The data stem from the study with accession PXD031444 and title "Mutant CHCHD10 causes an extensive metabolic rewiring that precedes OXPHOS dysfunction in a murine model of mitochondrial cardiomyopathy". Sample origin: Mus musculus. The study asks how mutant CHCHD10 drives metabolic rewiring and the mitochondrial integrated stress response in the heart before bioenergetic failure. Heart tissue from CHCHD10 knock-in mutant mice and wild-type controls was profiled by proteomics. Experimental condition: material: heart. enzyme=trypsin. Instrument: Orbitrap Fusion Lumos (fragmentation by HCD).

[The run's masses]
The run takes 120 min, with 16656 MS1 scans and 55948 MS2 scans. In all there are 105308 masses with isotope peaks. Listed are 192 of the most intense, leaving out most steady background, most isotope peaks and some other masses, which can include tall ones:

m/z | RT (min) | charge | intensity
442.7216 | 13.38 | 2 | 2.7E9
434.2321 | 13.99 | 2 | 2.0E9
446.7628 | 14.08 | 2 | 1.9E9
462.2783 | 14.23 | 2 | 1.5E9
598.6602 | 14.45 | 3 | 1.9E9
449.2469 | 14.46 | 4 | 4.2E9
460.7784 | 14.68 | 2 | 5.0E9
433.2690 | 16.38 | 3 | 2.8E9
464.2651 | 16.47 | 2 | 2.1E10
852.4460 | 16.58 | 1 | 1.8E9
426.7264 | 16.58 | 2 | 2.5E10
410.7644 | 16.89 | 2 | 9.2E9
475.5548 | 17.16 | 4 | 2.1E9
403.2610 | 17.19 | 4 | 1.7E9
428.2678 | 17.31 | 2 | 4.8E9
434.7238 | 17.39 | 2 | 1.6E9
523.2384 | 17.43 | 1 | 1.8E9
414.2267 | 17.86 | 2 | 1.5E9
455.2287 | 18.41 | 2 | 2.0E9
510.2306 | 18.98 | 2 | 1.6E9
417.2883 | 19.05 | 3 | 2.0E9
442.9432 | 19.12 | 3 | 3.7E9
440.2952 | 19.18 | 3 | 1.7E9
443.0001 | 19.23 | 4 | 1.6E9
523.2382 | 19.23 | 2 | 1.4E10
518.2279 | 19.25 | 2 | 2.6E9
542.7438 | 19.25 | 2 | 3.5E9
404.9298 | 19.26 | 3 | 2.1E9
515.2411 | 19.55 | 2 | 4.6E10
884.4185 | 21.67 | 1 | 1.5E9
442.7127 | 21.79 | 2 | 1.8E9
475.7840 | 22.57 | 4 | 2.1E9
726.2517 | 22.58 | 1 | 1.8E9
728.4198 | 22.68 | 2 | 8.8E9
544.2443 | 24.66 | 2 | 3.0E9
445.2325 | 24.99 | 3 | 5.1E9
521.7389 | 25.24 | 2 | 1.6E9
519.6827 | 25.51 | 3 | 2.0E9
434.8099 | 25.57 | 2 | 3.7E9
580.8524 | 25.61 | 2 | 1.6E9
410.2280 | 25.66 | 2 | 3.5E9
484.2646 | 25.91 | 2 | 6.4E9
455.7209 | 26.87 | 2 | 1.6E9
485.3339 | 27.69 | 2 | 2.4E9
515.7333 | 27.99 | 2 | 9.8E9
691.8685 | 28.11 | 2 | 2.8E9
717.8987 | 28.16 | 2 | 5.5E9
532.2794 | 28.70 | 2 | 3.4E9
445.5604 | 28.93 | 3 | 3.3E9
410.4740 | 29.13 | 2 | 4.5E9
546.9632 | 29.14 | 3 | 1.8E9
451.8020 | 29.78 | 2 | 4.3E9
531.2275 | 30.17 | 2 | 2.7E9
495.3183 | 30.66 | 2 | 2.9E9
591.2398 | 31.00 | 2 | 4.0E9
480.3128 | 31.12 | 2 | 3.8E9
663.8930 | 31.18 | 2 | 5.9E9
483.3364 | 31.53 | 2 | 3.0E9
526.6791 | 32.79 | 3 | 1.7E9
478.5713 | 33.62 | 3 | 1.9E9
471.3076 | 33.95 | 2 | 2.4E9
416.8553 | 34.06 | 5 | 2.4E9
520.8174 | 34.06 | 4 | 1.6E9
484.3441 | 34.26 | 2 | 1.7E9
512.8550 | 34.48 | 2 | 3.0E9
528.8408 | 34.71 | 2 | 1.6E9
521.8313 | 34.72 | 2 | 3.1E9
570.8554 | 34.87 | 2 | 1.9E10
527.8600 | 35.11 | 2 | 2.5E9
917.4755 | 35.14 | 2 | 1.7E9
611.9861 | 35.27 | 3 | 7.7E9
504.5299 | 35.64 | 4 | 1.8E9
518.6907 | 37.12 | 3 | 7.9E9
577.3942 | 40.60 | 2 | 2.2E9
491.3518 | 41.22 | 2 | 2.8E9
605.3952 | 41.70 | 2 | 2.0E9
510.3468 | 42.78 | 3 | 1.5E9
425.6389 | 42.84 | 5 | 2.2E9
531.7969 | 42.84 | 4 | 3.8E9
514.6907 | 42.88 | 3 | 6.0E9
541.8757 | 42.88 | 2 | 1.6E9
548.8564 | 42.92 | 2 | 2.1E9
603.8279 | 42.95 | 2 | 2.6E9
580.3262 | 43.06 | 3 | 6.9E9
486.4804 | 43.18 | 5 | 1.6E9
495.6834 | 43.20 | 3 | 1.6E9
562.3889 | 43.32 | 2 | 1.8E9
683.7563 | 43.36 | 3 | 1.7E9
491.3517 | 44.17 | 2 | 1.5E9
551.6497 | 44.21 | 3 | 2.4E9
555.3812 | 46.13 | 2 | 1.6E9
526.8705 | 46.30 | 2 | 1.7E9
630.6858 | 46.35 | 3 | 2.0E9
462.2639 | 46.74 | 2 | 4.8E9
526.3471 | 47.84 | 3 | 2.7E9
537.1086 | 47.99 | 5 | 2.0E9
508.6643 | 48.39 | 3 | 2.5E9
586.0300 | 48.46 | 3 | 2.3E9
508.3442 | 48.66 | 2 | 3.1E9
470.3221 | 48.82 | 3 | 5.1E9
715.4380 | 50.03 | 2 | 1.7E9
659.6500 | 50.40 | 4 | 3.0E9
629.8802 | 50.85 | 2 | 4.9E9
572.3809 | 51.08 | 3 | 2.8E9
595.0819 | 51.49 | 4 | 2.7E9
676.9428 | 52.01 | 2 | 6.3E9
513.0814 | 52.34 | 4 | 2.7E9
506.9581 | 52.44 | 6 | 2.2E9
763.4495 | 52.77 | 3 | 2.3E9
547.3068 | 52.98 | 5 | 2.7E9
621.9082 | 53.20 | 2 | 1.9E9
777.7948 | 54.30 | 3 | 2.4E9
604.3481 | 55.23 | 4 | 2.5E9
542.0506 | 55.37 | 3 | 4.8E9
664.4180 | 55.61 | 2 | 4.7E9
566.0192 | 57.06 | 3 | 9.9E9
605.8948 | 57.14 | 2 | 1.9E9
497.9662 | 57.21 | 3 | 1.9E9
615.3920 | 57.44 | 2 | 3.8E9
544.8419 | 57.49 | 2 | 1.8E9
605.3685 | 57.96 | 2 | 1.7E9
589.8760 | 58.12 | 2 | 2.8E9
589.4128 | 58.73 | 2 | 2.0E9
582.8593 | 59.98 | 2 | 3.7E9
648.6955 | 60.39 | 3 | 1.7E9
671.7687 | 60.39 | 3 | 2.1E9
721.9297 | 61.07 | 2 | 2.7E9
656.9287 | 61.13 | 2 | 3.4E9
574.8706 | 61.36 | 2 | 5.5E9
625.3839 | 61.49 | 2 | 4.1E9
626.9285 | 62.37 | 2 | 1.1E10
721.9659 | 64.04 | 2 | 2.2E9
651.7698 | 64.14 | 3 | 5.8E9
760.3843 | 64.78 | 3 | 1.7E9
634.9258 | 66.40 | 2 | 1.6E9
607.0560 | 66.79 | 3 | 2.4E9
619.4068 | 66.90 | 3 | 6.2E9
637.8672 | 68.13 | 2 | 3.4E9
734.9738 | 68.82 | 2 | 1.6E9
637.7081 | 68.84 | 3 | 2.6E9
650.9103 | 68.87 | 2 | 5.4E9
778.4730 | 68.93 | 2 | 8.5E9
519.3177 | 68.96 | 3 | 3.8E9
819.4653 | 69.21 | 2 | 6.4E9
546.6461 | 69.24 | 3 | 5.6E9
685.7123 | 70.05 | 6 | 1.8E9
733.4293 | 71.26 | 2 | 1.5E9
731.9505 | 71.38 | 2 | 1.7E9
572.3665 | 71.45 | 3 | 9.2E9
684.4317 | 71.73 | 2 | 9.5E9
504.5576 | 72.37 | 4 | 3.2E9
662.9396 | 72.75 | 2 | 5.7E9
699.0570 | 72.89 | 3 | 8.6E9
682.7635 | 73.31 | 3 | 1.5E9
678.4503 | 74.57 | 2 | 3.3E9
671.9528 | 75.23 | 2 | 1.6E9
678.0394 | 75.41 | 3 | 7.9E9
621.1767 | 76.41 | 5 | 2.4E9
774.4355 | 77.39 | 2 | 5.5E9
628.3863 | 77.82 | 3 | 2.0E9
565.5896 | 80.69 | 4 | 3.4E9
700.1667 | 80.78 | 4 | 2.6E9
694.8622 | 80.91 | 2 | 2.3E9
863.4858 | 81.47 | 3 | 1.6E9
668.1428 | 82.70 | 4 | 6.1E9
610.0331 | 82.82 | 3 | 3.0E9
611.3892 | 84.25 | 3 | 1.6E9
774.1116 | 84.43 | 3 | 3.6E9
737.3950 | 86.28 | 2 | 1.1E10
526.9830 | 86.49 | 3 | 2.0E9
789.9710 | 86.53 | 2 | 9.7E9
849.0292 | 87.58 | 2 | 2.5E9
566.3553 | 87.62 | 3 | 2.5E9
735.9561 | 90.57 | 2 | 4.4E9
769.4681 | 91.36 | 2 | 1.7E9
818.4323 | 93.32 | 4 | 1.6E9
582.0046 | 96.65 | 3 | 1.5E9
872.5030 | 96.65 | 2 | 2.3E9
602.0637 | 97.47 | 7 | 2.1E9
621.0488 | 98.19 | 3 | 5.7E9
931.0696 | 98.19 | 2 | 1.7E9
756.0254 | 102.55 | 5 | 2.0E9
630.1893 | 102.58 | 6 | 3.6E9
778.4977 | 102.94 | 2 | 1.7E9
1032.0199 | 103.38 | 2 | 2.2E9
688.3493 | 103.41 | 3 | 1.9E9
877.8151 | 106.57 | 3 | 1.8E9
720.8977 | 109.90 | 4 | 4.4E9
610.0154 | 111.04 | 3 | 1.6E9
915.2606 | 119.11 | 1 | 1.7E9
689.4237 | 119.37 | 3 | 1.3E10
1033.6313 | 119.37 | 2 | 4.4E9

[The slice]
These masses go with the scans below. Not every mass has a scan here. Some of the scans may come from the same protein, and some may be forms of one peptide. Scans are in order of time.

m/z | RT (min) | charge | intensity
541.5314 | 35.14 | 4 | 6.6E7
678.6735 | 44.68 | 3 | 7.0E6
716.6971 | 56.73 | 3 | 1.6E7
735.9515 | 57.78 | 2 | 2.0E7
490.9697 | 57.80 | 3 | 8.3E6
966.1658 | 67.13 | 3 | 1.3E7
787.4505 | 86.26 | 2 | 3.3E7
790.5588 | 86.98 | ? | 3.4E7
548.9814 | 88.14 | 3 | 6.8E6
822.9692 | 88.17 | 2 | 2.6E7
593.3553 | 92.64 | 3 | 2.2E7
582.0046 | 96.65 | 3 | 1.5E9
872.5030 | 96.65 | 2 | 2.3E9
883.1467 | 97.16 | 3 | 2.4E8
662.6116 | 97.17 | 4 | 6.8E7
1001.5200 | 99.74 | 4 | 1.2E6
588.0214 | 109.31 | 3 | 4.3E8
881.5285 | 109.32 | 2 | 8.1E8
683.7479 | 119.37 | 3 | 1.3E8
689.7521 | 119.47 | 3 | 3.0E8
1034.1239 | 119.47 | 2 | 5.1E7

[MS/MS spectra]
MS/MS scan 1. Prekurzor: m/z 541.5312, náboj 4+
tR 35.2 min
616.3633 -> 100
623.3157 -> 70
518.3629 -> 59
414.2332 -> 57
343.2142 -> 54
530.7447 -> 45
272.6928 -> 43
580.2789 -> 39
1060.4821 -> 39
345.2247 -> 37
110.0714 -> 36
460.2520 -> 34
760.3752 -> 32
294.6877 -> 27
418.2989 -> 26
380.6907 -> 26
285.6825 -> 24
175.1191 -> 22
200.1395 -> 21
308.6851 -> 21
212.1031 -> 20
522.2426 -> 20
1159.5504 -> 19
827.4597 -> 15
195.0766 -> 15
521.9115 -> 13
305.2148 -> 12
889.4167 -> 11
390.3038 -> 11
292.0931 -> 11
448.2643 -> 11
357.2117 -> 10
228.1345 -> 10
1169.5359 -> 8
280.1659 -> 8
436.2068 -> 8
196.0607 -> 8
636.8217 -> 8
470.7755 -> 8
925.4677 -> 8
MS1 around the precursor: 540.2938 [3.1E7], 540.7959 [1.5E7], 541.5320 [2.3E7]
Explained peaks: y1 (175.1191) | y3 (345.2247) | y4 (460.2520) | y5 (623.3157) | y6 (760.3752) | y6 2+ (380.6907) | y7 (889.4167) | y9 (1060.4821) | y9 2+ (530.7447) | y10 (1159.5504) | y10 2+ (580.2789) | y11 2+ (636.8217) | b1 (418.2989) | y7-H2O 2+ (436.2068) | b3-CH4SO (616.3633) | b5-CH4SO (827.4597) | a1 (390.3038) | NI-CO internal (200.1395) | PN internal (212.1031) | NI internal (228.1345) | imm. H (110.0714) | cleaved tag (305.2148)
Peptide candidates:
- [+304.2071]-IM[+15.9949]DPNIVGNEHYDVAR (probable, 90%)

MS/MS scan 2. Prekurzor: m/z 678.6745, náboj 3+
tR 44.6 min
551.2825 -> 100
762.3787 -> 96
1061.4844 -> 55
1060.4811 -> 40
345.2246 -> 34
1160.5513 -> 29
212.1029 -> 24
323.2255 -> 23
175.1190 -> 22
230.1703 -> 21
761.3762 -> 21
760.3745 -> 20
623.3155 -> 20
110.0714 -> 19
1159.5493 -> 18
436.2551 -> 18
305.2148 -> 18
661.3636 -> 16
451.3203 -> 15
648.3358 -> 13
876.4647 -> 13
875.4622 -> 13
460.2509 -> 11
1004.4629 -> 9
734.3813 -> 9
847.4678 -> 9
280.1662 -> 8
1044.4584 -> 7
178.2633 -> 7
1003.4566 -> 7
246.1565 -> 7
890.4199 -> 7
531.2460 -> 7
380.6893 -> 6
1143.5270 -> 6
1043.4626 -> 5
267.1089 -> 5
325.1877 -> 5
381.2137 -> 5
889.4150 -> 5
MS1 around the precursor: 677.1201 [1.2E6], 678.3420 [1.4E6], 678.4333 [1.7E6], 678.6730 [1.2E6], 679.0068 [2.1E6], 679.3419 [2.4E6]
Compared with scan 1, this peptide measures about 129.09 Da lighter. The peaks in common include that scan's y3, y4, y5, y6, y6 2+, y7, y9 and y10.
Explained peaks: y1 (175.1190) | y2 (246.1565) | y3 (345.2246) | y4 (460.2509) | y5 (623.3155) | y6 (760.3745) | y6 2+ (380.6893) | y7 (889.4150) | y8 (1003.4566) | y9 (1060.4811) | y10 (1159.5493) | b1 (436.2551) | b2 (551.2825) | b3 (648.3358) | b4 (762.3787) | b5 (875.4622) | y9-NH3 (1043.4626) | a4 (734.3813) | a5 (847.4678) | PN internal (212.1029) | EH internal (267.1089) | PNI internal (325.1877) | imm. H (110.0714) | cleaved tag (305.2148) | b5 isotope (876.4647)
Peptide candidates:
- [+304.2071]-MDPNIVGNEHYDVAR (secure, 99%)

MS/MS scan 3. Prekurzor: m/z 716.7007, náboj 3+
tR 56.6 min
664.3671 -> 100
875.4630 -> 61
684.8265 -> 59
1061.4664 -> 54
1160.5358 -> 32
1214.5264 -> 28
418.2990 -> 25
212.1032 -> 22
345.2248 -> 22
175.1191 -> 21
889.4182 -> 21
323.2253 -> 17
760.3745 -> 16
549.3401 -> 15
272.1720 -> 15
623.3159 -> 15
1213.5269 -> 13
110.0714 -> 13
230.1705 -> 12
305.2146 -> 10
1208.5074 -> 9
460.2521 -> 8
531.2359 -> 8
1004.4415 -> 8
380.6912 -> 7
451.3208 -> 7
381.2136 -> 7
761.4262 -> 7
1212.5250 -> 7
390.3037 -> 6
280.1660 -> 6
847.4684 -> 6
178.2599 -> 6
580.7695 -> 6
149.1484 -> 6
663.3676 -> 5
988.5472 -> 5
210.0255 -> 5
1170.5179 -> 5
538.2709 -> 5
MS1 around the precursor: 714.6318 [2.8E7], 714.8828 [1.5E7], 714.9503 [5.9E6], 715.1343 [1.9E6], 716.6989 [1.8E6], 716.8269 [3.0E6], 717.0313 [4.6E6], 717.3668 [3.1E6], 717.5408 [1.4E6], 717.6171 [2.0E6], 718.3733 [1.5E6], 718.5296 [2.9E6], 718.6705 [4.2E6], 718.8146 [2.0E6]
Against scan 1, the neutral mass is about 15.02 Da lighter. The peaks in common include that scan's b1, y1, y3, y4, y5, y6, y6 2+ and y7.
Explained peaks: y1 (175.1191) | y3 (345.2248) | y4 (460.2521) | y5 (623.3159) | y6 (760.3745) | y6 2+ (380.6912) | y7 (889.4182) | y8 (1004.4415) | y9 (1061.4664) | y9 2+ (531.2359) | y10 (1160.5358) | y10 2+ (580.7695) | b1 (418.2990) | b2 (549.3401) | b3 (664.3671) | b4 (761.4262) | b5 (875.4630) | b6 (988.5472) | a1 (390.3037) | a5 (847.4684) | PN internal (212.1032) | imm. H (110.0714) | cleaved tag (305.2146)
Peptide candidates:
- [+304.2071]-IMDPNIVGN[+0.9840]EHYDVAR (probable, 90%)

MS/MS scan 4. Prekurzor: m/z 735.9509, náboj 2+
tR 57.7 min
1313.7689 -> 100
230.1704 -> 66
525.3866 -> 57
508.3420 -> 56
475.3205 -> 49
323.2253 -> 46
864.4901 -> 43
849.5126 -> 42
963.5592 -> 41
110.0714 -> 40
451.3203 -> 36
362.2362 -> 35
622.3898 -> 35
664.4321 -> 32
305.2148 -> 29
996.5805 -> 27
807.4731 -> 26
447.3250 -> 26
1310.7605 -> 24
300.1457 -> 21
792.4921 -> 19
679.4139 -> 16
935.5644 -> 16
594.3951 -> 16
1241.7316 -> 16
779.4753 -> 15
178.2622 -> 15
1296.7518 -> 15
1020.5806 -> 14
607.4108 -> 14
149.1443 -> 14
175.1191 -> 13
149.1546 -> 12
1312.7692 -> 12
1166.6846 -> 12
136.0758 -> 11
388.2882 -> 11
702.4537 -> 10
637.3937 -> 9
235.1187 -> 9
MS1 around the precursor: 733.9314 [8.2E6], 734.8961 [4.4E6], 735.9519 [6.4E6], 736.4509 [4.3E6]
Explained peaks: y1 (451.3203) | y2 (508.3420) | y3 (607.4108) | y4 (664.4321) | y6 (792.4921) | y7 (849.5126) | y8 (996.5805) | b1 (362.2362) | b2 (475.3205) | b3 (622.3898) | b4 (679.4139) | b6 (807.4731) | b7 (864.4901) | b8 (963.5592) | b9 (1020.5806) | a2 (447.3250) | a3 (594.3951) | a6 (779.4753) | a8 (935.5644) | cleaved tag (305.2148)
Peptide candidates:
- [+304.2071]-GLFGGAGVGK[+304.2071] (secure, 99%)

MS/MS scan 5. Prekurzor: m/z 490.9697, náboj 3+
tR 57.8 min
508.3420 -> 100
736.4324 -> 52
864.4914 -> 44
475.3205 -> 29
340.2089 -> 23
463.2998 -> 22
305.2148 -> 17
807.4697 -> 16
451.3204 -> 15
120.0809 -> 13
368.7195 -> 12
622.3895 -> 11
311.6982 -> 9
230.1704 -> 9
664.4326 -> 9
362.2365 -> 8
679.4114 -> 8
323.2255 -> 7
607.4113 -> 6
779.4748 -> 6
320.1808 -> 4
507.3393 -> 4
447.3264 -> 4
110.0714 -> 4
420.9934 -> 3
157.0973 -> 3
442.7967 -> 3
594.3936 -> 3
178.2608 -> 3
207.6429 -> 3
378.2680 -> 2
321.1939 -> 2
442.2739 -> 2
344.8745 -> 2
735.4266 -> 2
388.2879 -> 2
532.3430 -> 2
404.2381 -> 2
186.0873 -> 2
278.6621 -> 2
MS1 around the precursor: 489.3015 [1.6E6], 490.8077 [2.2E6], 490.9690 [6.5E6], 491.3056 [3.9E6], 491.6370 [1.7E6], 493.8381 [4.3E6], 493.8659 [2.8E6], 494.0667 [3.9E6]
The same neutral mass as scan 4, in a different charge state and at about the same time. Shared peaks include scan 4's b3, b4, b6, b7, y1, y2, y3 and y4.
Explained peaks: y1 (451.3204) | y2 (508.3420) | y3 (607.4113) | y4 (664.4326) | b1 (362.2365) | b2 (475.3205) | b3 (622.3895) | b4 (679.4114) | b5 (736.4324) | b6 (807.4697) | b7 (864.4914) | a2 (447.3264) | a3 (594.3936) | a6 (779.4748) | GV internal (157.0973) | GGA internal (186.0873) | imm. F (120.0809) | cleaved tag (305.2148)
Peptide candidates:
- [+304.2071]-GLFGGAGVGK[+304.2071] (secure, 99%)

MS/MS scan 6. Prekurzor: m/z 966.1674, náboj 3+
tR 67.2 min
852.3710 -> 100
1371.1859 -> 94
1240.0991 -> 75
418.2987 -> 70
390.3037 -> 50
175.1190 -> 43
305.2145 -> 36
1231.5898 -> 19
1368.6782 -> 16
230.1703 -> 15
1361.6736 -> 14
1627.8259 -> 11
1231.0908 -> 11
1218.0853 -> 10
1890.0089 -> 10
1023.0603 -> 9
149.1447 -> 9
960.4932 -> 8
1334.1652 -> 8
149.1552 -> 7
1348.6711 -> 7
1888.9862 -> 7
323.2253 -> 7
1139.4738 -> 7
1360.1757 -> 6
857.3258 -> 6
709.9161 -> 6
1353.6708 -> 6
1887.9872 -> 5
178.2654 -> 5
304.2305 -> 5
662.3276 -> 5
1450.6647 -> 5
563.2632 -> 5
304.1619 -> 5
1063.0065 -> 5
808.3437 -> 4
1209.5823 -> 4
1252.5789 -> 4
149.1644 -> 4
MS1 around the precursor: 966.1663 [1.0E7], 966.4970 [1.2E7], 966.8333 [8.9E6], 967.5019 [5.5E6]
Explained peaks: y1 (175.1190) | y2 (304.1619) | y4 (563.2632) | y7 (852.3710) | y10 (1139.4738) | y11 (1252.5789) | y13 (1450.6647) | y23 2+ (1240.0991) | b1 (418.2987) | b17 2+ (1023.0603) | b23 2+ (1361.6736) | y23-H2O 2+ (1231.0908) | y23-NH3 2+ (1231.5898) | a1 (390.3037) | p-NH3 3+ (960.4932) | cleaved tag (305.2145)
Peptide candidates:
- [+304.2071]-LGRIPSAVGYQPTLATDMGTMQER (favoured, 70%)

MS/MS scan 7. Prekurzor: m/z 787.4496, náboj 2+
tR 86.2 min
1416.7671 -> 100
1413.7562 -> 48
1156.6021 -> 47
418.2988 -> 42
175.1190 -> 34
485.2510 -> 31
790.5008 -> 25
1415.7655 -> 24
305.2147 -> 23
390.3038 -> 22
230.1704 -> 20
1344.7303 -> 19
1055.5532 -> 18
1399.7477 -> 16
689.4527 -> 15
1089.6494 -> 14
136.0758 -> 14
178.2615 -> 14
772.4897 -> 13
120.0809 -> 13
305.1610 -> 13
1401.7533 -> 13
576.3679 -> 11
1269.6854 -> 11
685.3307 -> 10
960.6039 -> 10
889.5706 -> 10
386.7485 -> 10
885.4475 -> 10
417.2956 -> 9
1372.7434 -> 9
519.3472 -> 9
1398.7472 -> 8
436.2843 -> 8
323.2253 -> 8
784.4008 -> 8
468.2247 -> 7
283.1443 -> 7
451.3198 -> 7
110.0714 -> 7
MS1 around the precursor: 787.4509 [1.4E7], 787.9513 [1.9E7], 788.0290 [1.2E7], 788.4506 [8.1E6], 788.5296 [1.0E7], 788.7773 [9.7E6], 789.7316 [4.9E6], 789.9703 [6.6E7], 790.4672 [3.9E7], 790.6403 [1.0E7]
Explained peaks: y1 (175.1190) | y3 (485.2510) | y5 (685.3307) | y6 (784.4008) | y7 (885.4475) | y9 (1055.5532) | y10 (1156.6021) | b1 (418.2988) | b2 (519.3472) | b3 (576.3679) | b4 (689.4527) | b5 (790.5008) | b6 (889.5706) | b7 (960.6039) | b8 (1089.6494) | y2-NH3 (305.1610) | y3-NH3 (468.2247) | b5-H2O (772.4897) | a1 (390.3038) | imm. F (120.0809) | imm. Y (136.0758) | cleaved tag (305.2147)
Peptide candidates:
- [+304.2071]-LTGLTVAEYFR (secure, 99%)

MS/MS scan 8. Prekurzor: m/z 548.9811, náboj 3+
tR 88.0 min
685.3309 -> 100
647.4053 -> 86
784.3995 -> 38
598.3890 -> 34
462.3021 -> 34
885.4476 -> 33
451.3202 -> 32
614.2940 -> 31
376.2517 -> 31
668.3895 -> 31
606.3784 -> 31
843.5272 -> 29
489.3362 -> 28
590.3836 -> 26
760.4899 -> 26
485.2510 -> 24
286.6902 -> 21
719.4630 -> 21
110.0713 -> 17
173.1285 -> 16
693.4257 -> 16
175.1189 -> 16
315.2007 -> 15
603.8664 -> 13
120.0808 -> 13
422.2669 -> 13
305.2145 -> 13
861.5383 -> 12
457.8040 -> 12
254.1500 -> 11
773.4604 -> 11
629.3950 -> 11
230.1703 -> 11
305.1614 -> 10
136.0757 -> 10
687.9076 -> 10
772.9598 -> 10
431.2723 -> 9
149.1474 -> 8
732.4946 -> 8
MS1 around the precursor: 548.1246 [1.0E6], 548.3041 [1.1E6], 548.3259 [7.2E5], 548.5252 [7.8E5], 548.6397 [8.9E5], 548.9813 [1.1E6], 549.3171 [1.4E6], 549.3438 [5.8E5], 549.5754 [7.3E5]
Compared with scan 7, the neutral mass is about 71.04 Da heavier. Shared peaks include scan 7's y1, y3, y5, y6 and y7. Shifted by that mass: scan 7's b1 to 489.3362 (b2 here), b2 to 590.3836 (b3 here), b3 to 647.4053 (b4 here), b4 to 760.4899 (b5 here), b5 to 861.5383 (b6 here).
Explained peaks: y1 (175.1189) | y3 (485.2510) | y4 (614.2940) | y5 (685.3309) | y6 (784.3995) | y7 (885.4476) | b1 (376.2517) | b2 (489.3362) | b3 (590.3836) | b4 (647.4053) | b5 (760.4899) | b6 (861.5383) | y2-NH3 (305.1614) | b4-H2O (629.3950) | b6-H2O (843.5272) | a5 (732.4946) | imm. F (120.0808) | imm. Y (136.0757) | cleaved tag (305.2145)
Peptide candidates:
- [+304.2071]-ALTGLTVAEYFR (secure, 99%)

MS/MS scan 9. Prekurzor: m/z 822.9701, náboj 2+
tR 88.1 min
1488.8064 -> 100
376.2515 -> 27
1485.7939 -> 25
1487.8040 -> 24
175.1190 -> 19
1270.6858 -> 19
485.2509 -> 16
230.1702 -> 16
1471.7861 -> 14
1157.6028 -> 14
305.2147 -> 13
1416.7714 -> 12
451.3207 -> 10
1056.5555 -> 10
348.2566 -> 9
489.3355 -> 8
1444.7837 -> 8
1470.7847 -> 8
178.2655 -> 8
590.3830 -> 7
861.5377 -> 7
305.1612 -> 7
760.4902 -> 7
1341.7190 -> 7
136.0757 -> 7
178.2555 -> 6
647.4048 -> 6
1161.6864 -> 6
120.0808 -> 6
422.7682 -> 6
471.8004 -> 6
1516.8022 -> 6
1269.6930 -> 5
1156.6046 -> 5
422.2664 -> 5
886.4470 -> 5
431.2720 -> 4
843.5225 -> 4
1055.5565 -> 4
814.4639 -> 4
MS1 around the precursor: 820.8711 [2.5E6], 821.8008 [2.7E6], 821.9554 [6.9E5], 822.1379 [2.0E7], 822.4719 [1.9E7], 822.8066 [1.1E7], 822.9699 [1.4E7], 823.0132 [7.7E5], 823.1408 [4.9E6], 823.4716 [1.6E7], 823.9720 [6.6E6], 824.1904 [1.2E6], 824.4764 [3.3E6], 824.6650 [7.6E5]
The same neutral mass as scan 8, at another charge and at about the same time. The peaks in common include that scan's b1, b2, b3, b4, b5, b6, y1 and y3.
Explained peaks: y1 (175.1190) | y3 (485.2509) | y9 (1055.5565) | y10 (1156.6046) | y11 (1269.6930) | b1 (376.2515) | b2 (489.3355) | b3 (590.3830) | b4 (647.4048) | b5 (760.4902) | b6 (861.5377) | y2-NH3 (305.1612) | b6-H2O (843.5225) | a1 (348.2566) | imm. F (120.0808) | imm. Y (136.0757) | cleaved tag (305.2147)
Peptide candidates:
- [+304.2071]-ALTGLTVAEYFR (secure, 99%)

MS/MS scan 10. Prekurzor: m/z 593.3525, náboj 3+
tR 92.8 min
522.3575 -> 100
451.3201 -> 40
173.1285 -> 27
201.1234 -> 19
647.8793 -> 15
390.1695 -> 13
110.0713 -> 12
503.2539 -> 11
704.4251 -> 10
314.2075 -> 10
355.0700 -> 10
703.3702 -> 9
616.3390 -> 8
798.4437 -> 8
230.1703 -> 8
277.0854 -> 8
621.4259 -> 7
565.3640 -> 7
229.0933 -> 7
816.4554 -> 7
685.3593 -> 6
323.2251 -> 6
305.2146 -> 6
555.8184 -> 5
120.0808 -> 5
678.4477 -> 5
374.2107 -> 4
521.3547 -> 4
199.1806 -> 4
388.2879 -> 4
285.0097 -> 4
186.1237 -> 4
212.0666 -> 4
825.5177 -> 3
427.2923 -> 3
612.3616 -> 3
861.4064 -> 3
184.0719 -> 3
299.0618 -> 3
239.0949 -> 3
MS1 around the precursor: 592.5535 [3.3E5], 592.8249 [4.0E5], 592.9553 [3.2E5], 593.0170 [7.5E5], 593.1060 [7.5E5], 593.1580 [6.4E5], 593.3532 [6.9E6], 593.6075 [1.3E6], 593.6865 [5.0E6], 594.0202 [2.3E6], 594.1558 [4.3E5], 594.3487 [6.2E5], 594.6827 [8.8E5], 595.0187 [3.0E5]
Explained peaks: y1 (451.3201) | y2 (522.3575) | y3 (621.4259) | b2 (201.1234) | b3 (314.2075) | b4 (427.2923) | b6 (703.3702) | b7 (816.4554) | b6-H2O (685.3593) | b7-H2O (798.4437) | a2 (173.1285) | NN internal (229.0933) | M[+15.9949]E internal (277.0854) | LIM[+15.9949] internal (374.2107) | IM[+15.9949]E internal (390.1695) | LIM[+15.9949]E internal (503.2539) | cleaved tag (305.2146)
Peptide candidates:
- TVLIM[+15.9949]ELINNVAK[+304.2071] (secure, 99%)

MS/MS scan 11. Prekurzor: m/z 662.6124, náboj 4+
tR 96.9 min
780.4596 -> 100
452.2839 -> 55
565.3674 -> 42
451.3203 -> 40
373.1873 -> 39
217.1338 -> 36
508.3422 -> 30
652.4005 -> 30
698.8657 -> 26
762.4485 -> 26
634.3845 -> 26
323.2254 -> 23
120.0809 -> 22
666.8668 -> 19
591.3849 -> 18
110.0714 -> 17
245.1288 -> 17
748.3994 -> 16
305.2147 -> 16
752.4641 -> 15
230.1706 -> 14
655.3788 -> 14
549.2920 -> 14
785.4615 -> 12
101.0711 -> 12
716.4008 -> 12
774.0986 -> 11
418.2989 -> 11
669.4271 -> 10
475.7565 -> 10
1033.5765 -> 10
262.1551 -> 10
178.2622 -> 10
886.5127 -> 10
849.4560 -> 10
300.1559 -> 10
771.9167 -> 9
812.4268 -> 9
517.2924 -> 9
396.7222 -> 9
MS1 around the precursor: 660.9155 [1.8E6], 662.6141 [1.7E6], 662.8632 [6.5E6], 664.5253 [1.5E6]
Explained peaks: y1 (451.3203) | y2 (508.3422) | y3 (655.3788) | y4 2+ (396.7222) | y5 (849.4560) | y6 2+ (475.7565) | y7 2+ (549.2920) | y10 2+ (698.8657) | y11 2+ (748.3994) | y12 2+ (812.4268) | b1 (452.2839) | b2 (565.3674) | b3 (652.4005) | b4 (780.4596) | y5-CH4SO (785.4615) | y6-CH4SO (886.5127) | y7-CH4SO (1033.5765) | y7-CH4SO 2+ (517.2924) | y10-CH4SO 2+ (666.8668) | y11-CH4SO 2+ (716.4008) | b3-H2O (634.3845) | b4-H2O (762.4485) | a4 (752.4641) | PF-CO internal (217.1338) | PF internal (245.1288) | VAE internal (300.1559) | QPF internal (373.1873) | imm. Q (101.0711) | imm. H (110.0714) | imm. F (120.0809) | cleaved tag (305.2147)
Peptide candidates:
- [+304.2071]-FLSQPFQVAEVFTGHM[+15.9949]GK[+304.2071] (secure, 99%)

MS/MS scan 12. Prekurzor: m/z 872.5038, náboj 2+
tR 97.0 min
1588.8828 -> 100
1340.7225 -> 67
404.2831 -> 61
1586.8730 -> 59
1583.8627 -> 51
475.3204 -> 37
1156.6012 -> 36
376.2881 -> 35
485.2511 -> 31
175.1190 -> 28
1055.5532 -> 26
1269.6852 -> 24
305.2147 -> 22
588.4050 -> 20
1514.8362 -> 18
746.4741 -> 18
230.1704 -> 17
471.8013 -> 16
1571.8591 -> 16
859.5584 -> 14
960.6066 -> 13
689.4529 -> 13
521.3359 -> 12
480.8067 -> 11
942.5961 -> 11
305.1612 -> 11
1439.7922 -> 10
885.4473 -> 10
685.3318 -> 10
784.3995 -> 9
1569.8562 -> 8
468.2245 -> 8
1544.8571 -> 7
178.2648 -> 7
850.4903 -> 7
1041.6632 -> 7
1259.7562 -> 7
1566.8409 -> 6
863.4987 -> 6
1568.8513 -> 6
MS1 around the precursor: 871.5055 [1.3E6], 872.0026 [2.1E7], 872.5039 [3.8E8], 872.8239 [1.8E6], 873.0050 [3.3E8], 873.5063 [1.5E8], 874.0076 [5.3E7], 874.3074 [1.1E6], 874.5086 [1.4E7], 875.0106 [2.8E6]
Compared with scan 9, this peptide measures about 99.07 Da heavier. Recurring here: that scan's y1, y3, y9, y10 and y11. Shifted by that mass: scan 9's b1 to 475.3204 (b2 here), b2 to 588.4050 (b3 here), b3 to 689.4529 (b4 here), b4 to 746.4741 (b5 here), b5 to 859.5584 (b6 here).
Explained peaks: y1 (175.1190) | y3 (485.2511) | y5 (685.3318) | y6 (784.3995) | y7 (885.4473) | y9 (1055.5532) | y10 (1156.6012) | y11 (1269.6852) | y12 (1340.7225) | b1 (404.2831) | b2 (475.3204) | b3 (588.4050) | b4 (689.4529) | b5 (746.4741) | b6 (859.5584) | b7 (960.6066) | b10 (1259.7562) | y2-NH3 (305.1612) | y3-NH3 (468.2245) | b7-H2O (942.5961) | b8-H2O (1041.6632) | a1 (376.2881) | p-H2O 2+ (863.4987) | cleaved tag (305.2147)
Peptide candidates:
- [+304.2071]-VALTGLTVAEYFR (secure, 99%)

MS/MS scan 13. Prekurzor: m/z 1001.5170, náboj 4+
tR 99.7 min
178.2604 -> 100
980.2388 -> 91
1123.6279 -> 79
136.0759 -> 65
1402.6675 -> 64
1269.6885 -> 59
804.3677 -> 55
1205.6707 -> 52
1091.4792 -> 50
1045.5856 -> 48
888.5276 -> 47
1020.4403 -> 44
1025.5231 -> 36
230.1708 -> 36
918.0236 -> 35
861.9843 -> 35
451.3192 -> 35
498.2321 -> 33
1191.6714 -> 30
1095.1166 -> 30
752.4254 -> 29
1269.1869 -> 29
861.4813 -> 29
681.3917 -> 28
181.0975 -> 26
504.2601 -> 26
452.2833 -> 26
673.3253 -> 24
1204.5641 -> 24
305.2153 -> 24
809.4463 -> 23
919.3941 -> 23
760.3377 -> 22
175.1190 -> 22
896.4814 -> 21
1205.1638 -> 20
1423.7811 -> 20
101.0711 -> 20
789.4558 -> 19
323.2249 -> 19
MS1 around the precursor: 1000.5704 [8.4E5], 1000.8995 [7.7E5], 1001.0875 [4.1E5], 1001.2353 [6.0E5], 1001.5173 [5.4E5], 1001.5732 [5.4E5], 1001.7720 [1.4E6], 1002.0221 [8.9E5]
Explained peaks: y1 (175.1190) | b1 (452.2833) | b3 (681.3917) | b4 (752.4254) | b5 (809.4463) | b6 (896.4814) | b7 (1025.5231) | b14 2+ (861.4813) | b15 2+ (918.0236) | b18 2+ (1045.5856) | b19 2+ (1095.1166) | b20 2+ (1123.6279) | b21 2+ (1205.1638) | b22 2+ (1269.1869) | y7-CH4SO (804.3677) | y8-CH4SO (919.3941) | y9-CH4SO (1020.4403) | y10-CH4SO (1091.4792) | y11-CH4SO (1204.5641) | y13-CH4SO (1402.6675) | imm. Q (101.0711) | imm. Y (136.0759) | cleaved tag (305.2153) | b14 2+ isotope (861.9843) | b21 2+ isotope (1205.6707) | b22 2+ isotope (1269.6885)
Peptide candidates:
- [+304.2071]-FTQAGSEVSALLGRIPSAVGYQPTLATDM[+15.9949]GTMQER (uncertain, 55%)
- [+304.2071]-FTQAGSEVSALLGRIPSAVGYQPTLATDMGTM[+15.9949]QER (outside chance, 35%)

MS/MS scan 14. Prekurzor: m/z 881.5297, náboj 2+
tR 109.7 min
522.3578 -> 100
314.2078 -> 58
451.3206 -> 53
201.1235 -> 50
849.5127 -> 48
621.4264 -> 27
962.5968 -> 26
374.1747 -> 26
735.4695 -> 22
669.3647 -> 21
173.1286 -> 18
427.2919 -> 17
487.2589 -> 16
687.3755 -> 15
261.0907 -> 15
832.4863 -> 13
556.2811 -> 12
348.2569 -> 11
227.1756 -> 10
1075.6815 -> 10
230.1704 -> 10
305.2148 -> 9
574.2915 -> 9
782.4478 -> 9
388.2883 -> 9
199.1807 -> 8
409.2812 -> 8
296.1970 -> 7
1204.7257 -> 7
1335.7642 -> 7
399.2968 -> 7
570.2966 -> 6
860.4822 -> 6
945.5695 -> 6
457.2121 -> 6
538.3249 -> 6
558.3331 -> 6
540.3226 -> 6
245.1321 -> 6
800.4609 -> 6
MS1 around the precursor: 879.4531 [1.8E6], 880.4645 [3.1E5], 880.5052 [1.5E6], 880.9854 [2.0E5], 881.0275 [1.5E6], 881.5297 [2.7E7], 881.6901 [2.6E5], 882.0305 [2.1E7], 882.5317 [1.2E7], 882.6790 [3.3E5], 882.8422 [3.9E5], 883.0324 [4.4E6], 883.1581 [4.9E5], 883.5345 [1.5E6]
Against scan 10, this peptide measures about 15.99 Da lighter. The peaks in common include scan 10's b2, b3, b4, y1, y2 and y3. Shifted by that mass: that scan's b6 to 687.3755, b7 to 800.4609.
Explained peaks: y1 (451.3206) | y2 (522.3578) | y3 (621.4264) | y4 (735.4695) | y5 (849.5127) | y6 (962.5968) | y7 (1075.6815) | y8 (1204.7257) | y9 (1335.7642) | b2 (201.1235) | b3 (314.2078) | b4 (427.2919) | b5 (558.3331) | b6 (687.3755) | b7 (800.4609) | y5-NH3 (832.4863) | y6-NH3 (945.5695) | b3-H2O (296.1970) | b4-H2O (409.2812) | b5-H2O (540.3226) | b6-H2O (669.3647) | b7-H2O (782.4478) | a2 (173.1286) | a4 (399.2968) | LI-CO internal (199.1807) | LI internal (227.1756) | IM internal (245.1321) | ME internal (261.0907) | IME internal (374.1747) | LIME internal (487.2589) | cleaved tag (305.2148)
Peptide candidates:
- TVLIMELINNVAK[+304.2071] (secure, 99%)

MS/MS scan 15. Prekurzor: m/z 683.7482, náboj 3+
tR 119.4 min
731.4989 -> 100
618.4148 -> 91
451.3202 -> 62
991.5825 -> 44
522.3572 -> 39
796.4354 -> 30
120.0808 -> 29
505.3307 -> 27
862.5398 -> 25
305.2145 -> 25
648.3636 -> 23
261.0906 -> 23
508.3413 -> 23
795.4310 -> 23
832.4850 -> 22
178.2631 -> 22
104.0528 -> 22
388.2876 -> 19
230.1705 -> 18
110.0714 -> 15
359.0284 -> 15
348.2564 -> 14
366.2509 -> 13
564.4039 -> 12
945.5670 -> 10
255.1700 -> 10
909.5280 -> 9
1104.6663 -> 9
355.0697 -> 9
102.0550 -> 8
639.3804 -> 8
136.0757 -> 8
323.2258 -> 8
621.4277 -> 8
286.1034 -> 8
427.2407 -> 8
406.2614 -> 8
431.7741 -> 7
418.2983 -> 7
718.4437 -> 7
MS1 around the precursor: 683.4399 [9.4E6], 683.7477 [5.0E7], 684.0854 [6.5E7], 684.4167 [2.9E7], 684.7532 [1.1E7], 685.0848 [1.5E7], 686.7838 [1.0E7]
Compared with scan 14, the neutral mass is about 287.18 Da heavier. Shared peaks include that scan's y1, y2 and y3.
Explained peaks: y1 (451.3202) | y2 (522.3572) | y3 (621.4277) | y4 (718.4437) | y5 (832.4850) | y6 (945.5670) | b1 (406.2614) | b2 (505.3307) | b3 (618.4148) | b4 (731.4989) | b5 (862.5398) | b6 (991.5825) | b7 (1104.6663) | ME internal (261.0906) | imm. E (102.0550) | imm. M (104.0528) | cleaved tag (305.2145)
Peptide candidates:
- [+304.2071]-TVLIMELINN[-17.0265]VAK[+304.2071] (uncertain, 55%)
- [+304.2071]-TVLIMELIN[-17.0265]NVAK[+304.2071] (outside chance, 15%)

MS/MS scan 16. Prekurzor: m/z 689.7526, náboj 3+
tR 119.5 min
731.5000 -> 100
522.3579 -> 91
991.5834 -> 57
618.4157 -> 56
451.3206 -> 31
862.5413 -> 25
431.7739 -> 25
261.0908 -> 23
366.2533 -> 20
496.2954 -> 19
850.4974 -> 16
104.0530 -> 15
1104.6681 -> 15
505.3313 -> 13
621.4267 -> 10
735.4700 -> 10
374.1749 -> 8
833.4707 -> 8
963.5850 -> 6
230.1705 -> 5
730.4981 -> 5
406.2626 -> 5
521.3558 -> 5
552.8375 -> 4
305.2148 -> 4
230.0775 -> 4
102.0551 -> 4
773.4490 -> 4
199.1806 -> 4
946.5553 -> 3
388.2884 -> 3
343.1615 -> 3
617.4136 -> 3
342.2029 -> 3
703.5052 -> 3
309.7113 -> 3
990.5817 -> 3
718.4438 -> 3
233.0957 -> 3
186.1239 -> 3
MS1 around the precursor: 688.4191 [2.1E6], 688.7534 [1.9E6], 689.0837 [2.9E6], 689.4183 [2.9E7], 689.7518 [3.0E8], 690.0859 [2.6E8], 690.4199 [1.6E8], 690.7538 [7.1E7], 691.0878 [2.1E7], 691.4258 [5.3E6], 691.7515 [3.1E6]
Relative to scan 14, the neutral mass is about 305.19 Da heavier. Shared peaks include scan 14's y1, y2, y3 and y4.
Explained peaks: y1 (451.3206) | y2 (522.3579) | y3 (621.4267) | y4 (735.4700) | y5 (850.4974) | y6 (963.5850) | b1 (406.2626) | b2 (505.3313) | b3 (618.4157) | b4 (731.5000) | b5 (862.5413) | b6 (991.5834) | b7 (1104.6681) | y4-NH3 (718.4438) | y5-NH3 (833.4707) | y6-NH3 (946.5553) | y11-NH3 2+ (773.4490) | a4 (703.5052) | N[+0.9840]N internal (230.0775) | ME-CO internal (233.0957) | ME internal (261.0908) | LIN[+0.9840] internal (342.2029) | IN[+0.9840]N internal (343.1615) | IME internal (374.1749) | imm. E (102.0551) | imm. M (104.0530) | cleaved tag (305.2148)
Peptide candidates:
- [+304.2071]-TVLIMELIN[+0.9840]NVAK[+304.2071] (secure, 98%)

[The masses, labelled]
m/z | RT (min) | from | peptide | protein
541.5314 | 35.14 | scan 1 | [+304.2071]-IM[+15.9949]DPNIVGNEHYDVAR | Atp5f1b
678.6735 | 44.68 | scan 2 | [+304.2071]-MDPNIVGNEHYDVAR | Atp5f1b
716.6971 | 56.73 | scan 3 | [+304.2071]-IMDPNIVGN[+0.9840]EHYDVAR | Atp5f1b
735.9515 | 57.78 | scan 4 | [+304.2071]-GLFGGAGVGK[+304.2071] | Atp5f1b
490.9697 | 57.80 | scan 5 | [+304.2071]-GLFGGAGVGK[+304.2071] | Atp5f1b
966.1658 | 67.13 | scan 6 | [+304.2071]-LGRIPSAVGYQPTLATDMGTMQER (uncertain) | Atp5f1b, if the peptide is right
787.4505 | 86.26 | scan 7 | [+304.2071]-LTGLTVAEYFR | Atp5f1b
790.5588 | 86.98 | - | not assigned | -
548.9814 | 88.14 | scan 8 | [+304.2071]-ALTGLTVAEYFR | Atp5f1b
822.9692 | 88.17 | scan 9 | [+304.2071]-ALTGLTVAEYFR | Atp5f1b
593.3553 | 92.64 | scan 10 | TVLIM[+15.9949]ELINNVAK[+304.2071] | Atp5f1b
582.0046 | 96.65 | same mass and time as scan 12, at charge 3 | [+304.2071]-VALTGLTVAEYFR | Atp5f1b
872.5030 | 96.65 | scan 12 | [+304.2071]-VALTGLTVAEYFR | Atp5f1b
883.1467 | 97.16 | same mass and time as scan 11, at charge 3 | [+304.2071]-FLSQPFQVAEVFTGHM[+15.9949]GK[+304.2071] | Atp5f1b
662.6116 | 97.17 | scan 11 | [+304.2071]-FLSQPFQVAEVFTGHM[+15.9949]GK[+304.2071] | Atp5f1b
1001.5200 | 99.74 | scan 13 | [+304.2071]-FTQAGSEVSALLGRIPSAVGYQPTLATDM[+15.9949]GTMQER (site uncertain) | Atp5f1b
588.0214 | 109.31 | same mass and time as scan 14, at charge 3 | TVLIMELINNVAK[+304.2071] | Atp5f1b
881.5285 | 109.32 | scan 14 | TVLIMELINNVAK[+304.2071] | Atp5f1b
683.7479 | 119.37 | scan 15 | [+304.2071]-TVLIMELINN[-17.0265]VAK[+304.2071] (uncertain) | Atp5f1b, if the peptide is right
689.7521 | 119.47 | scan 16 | [+304.2071]-TVLIMELIN[+0.9840]NVAK[+304.2071] | Atp5f1b
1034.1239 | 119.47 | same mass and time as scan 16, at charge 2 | [+304.2071]-TVLIMELIN[+0.9840]NVAK[+304.2071] | Atp5f1b

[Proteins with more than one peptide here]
- Scans 1, 2, 3, 4, 5, 7, 8, 9, 10, 11, 12, 13, 14 and 16: 9 peptides of ATP synthase F(1) complex catalytic subunit beta, mitochondrial (Atp5f1b, P56480). These scans cover residues 203-225, 282-294, 311-345, 407-422 and 463-480 of its 529 residues. Scans 6 and 15 may belong here too.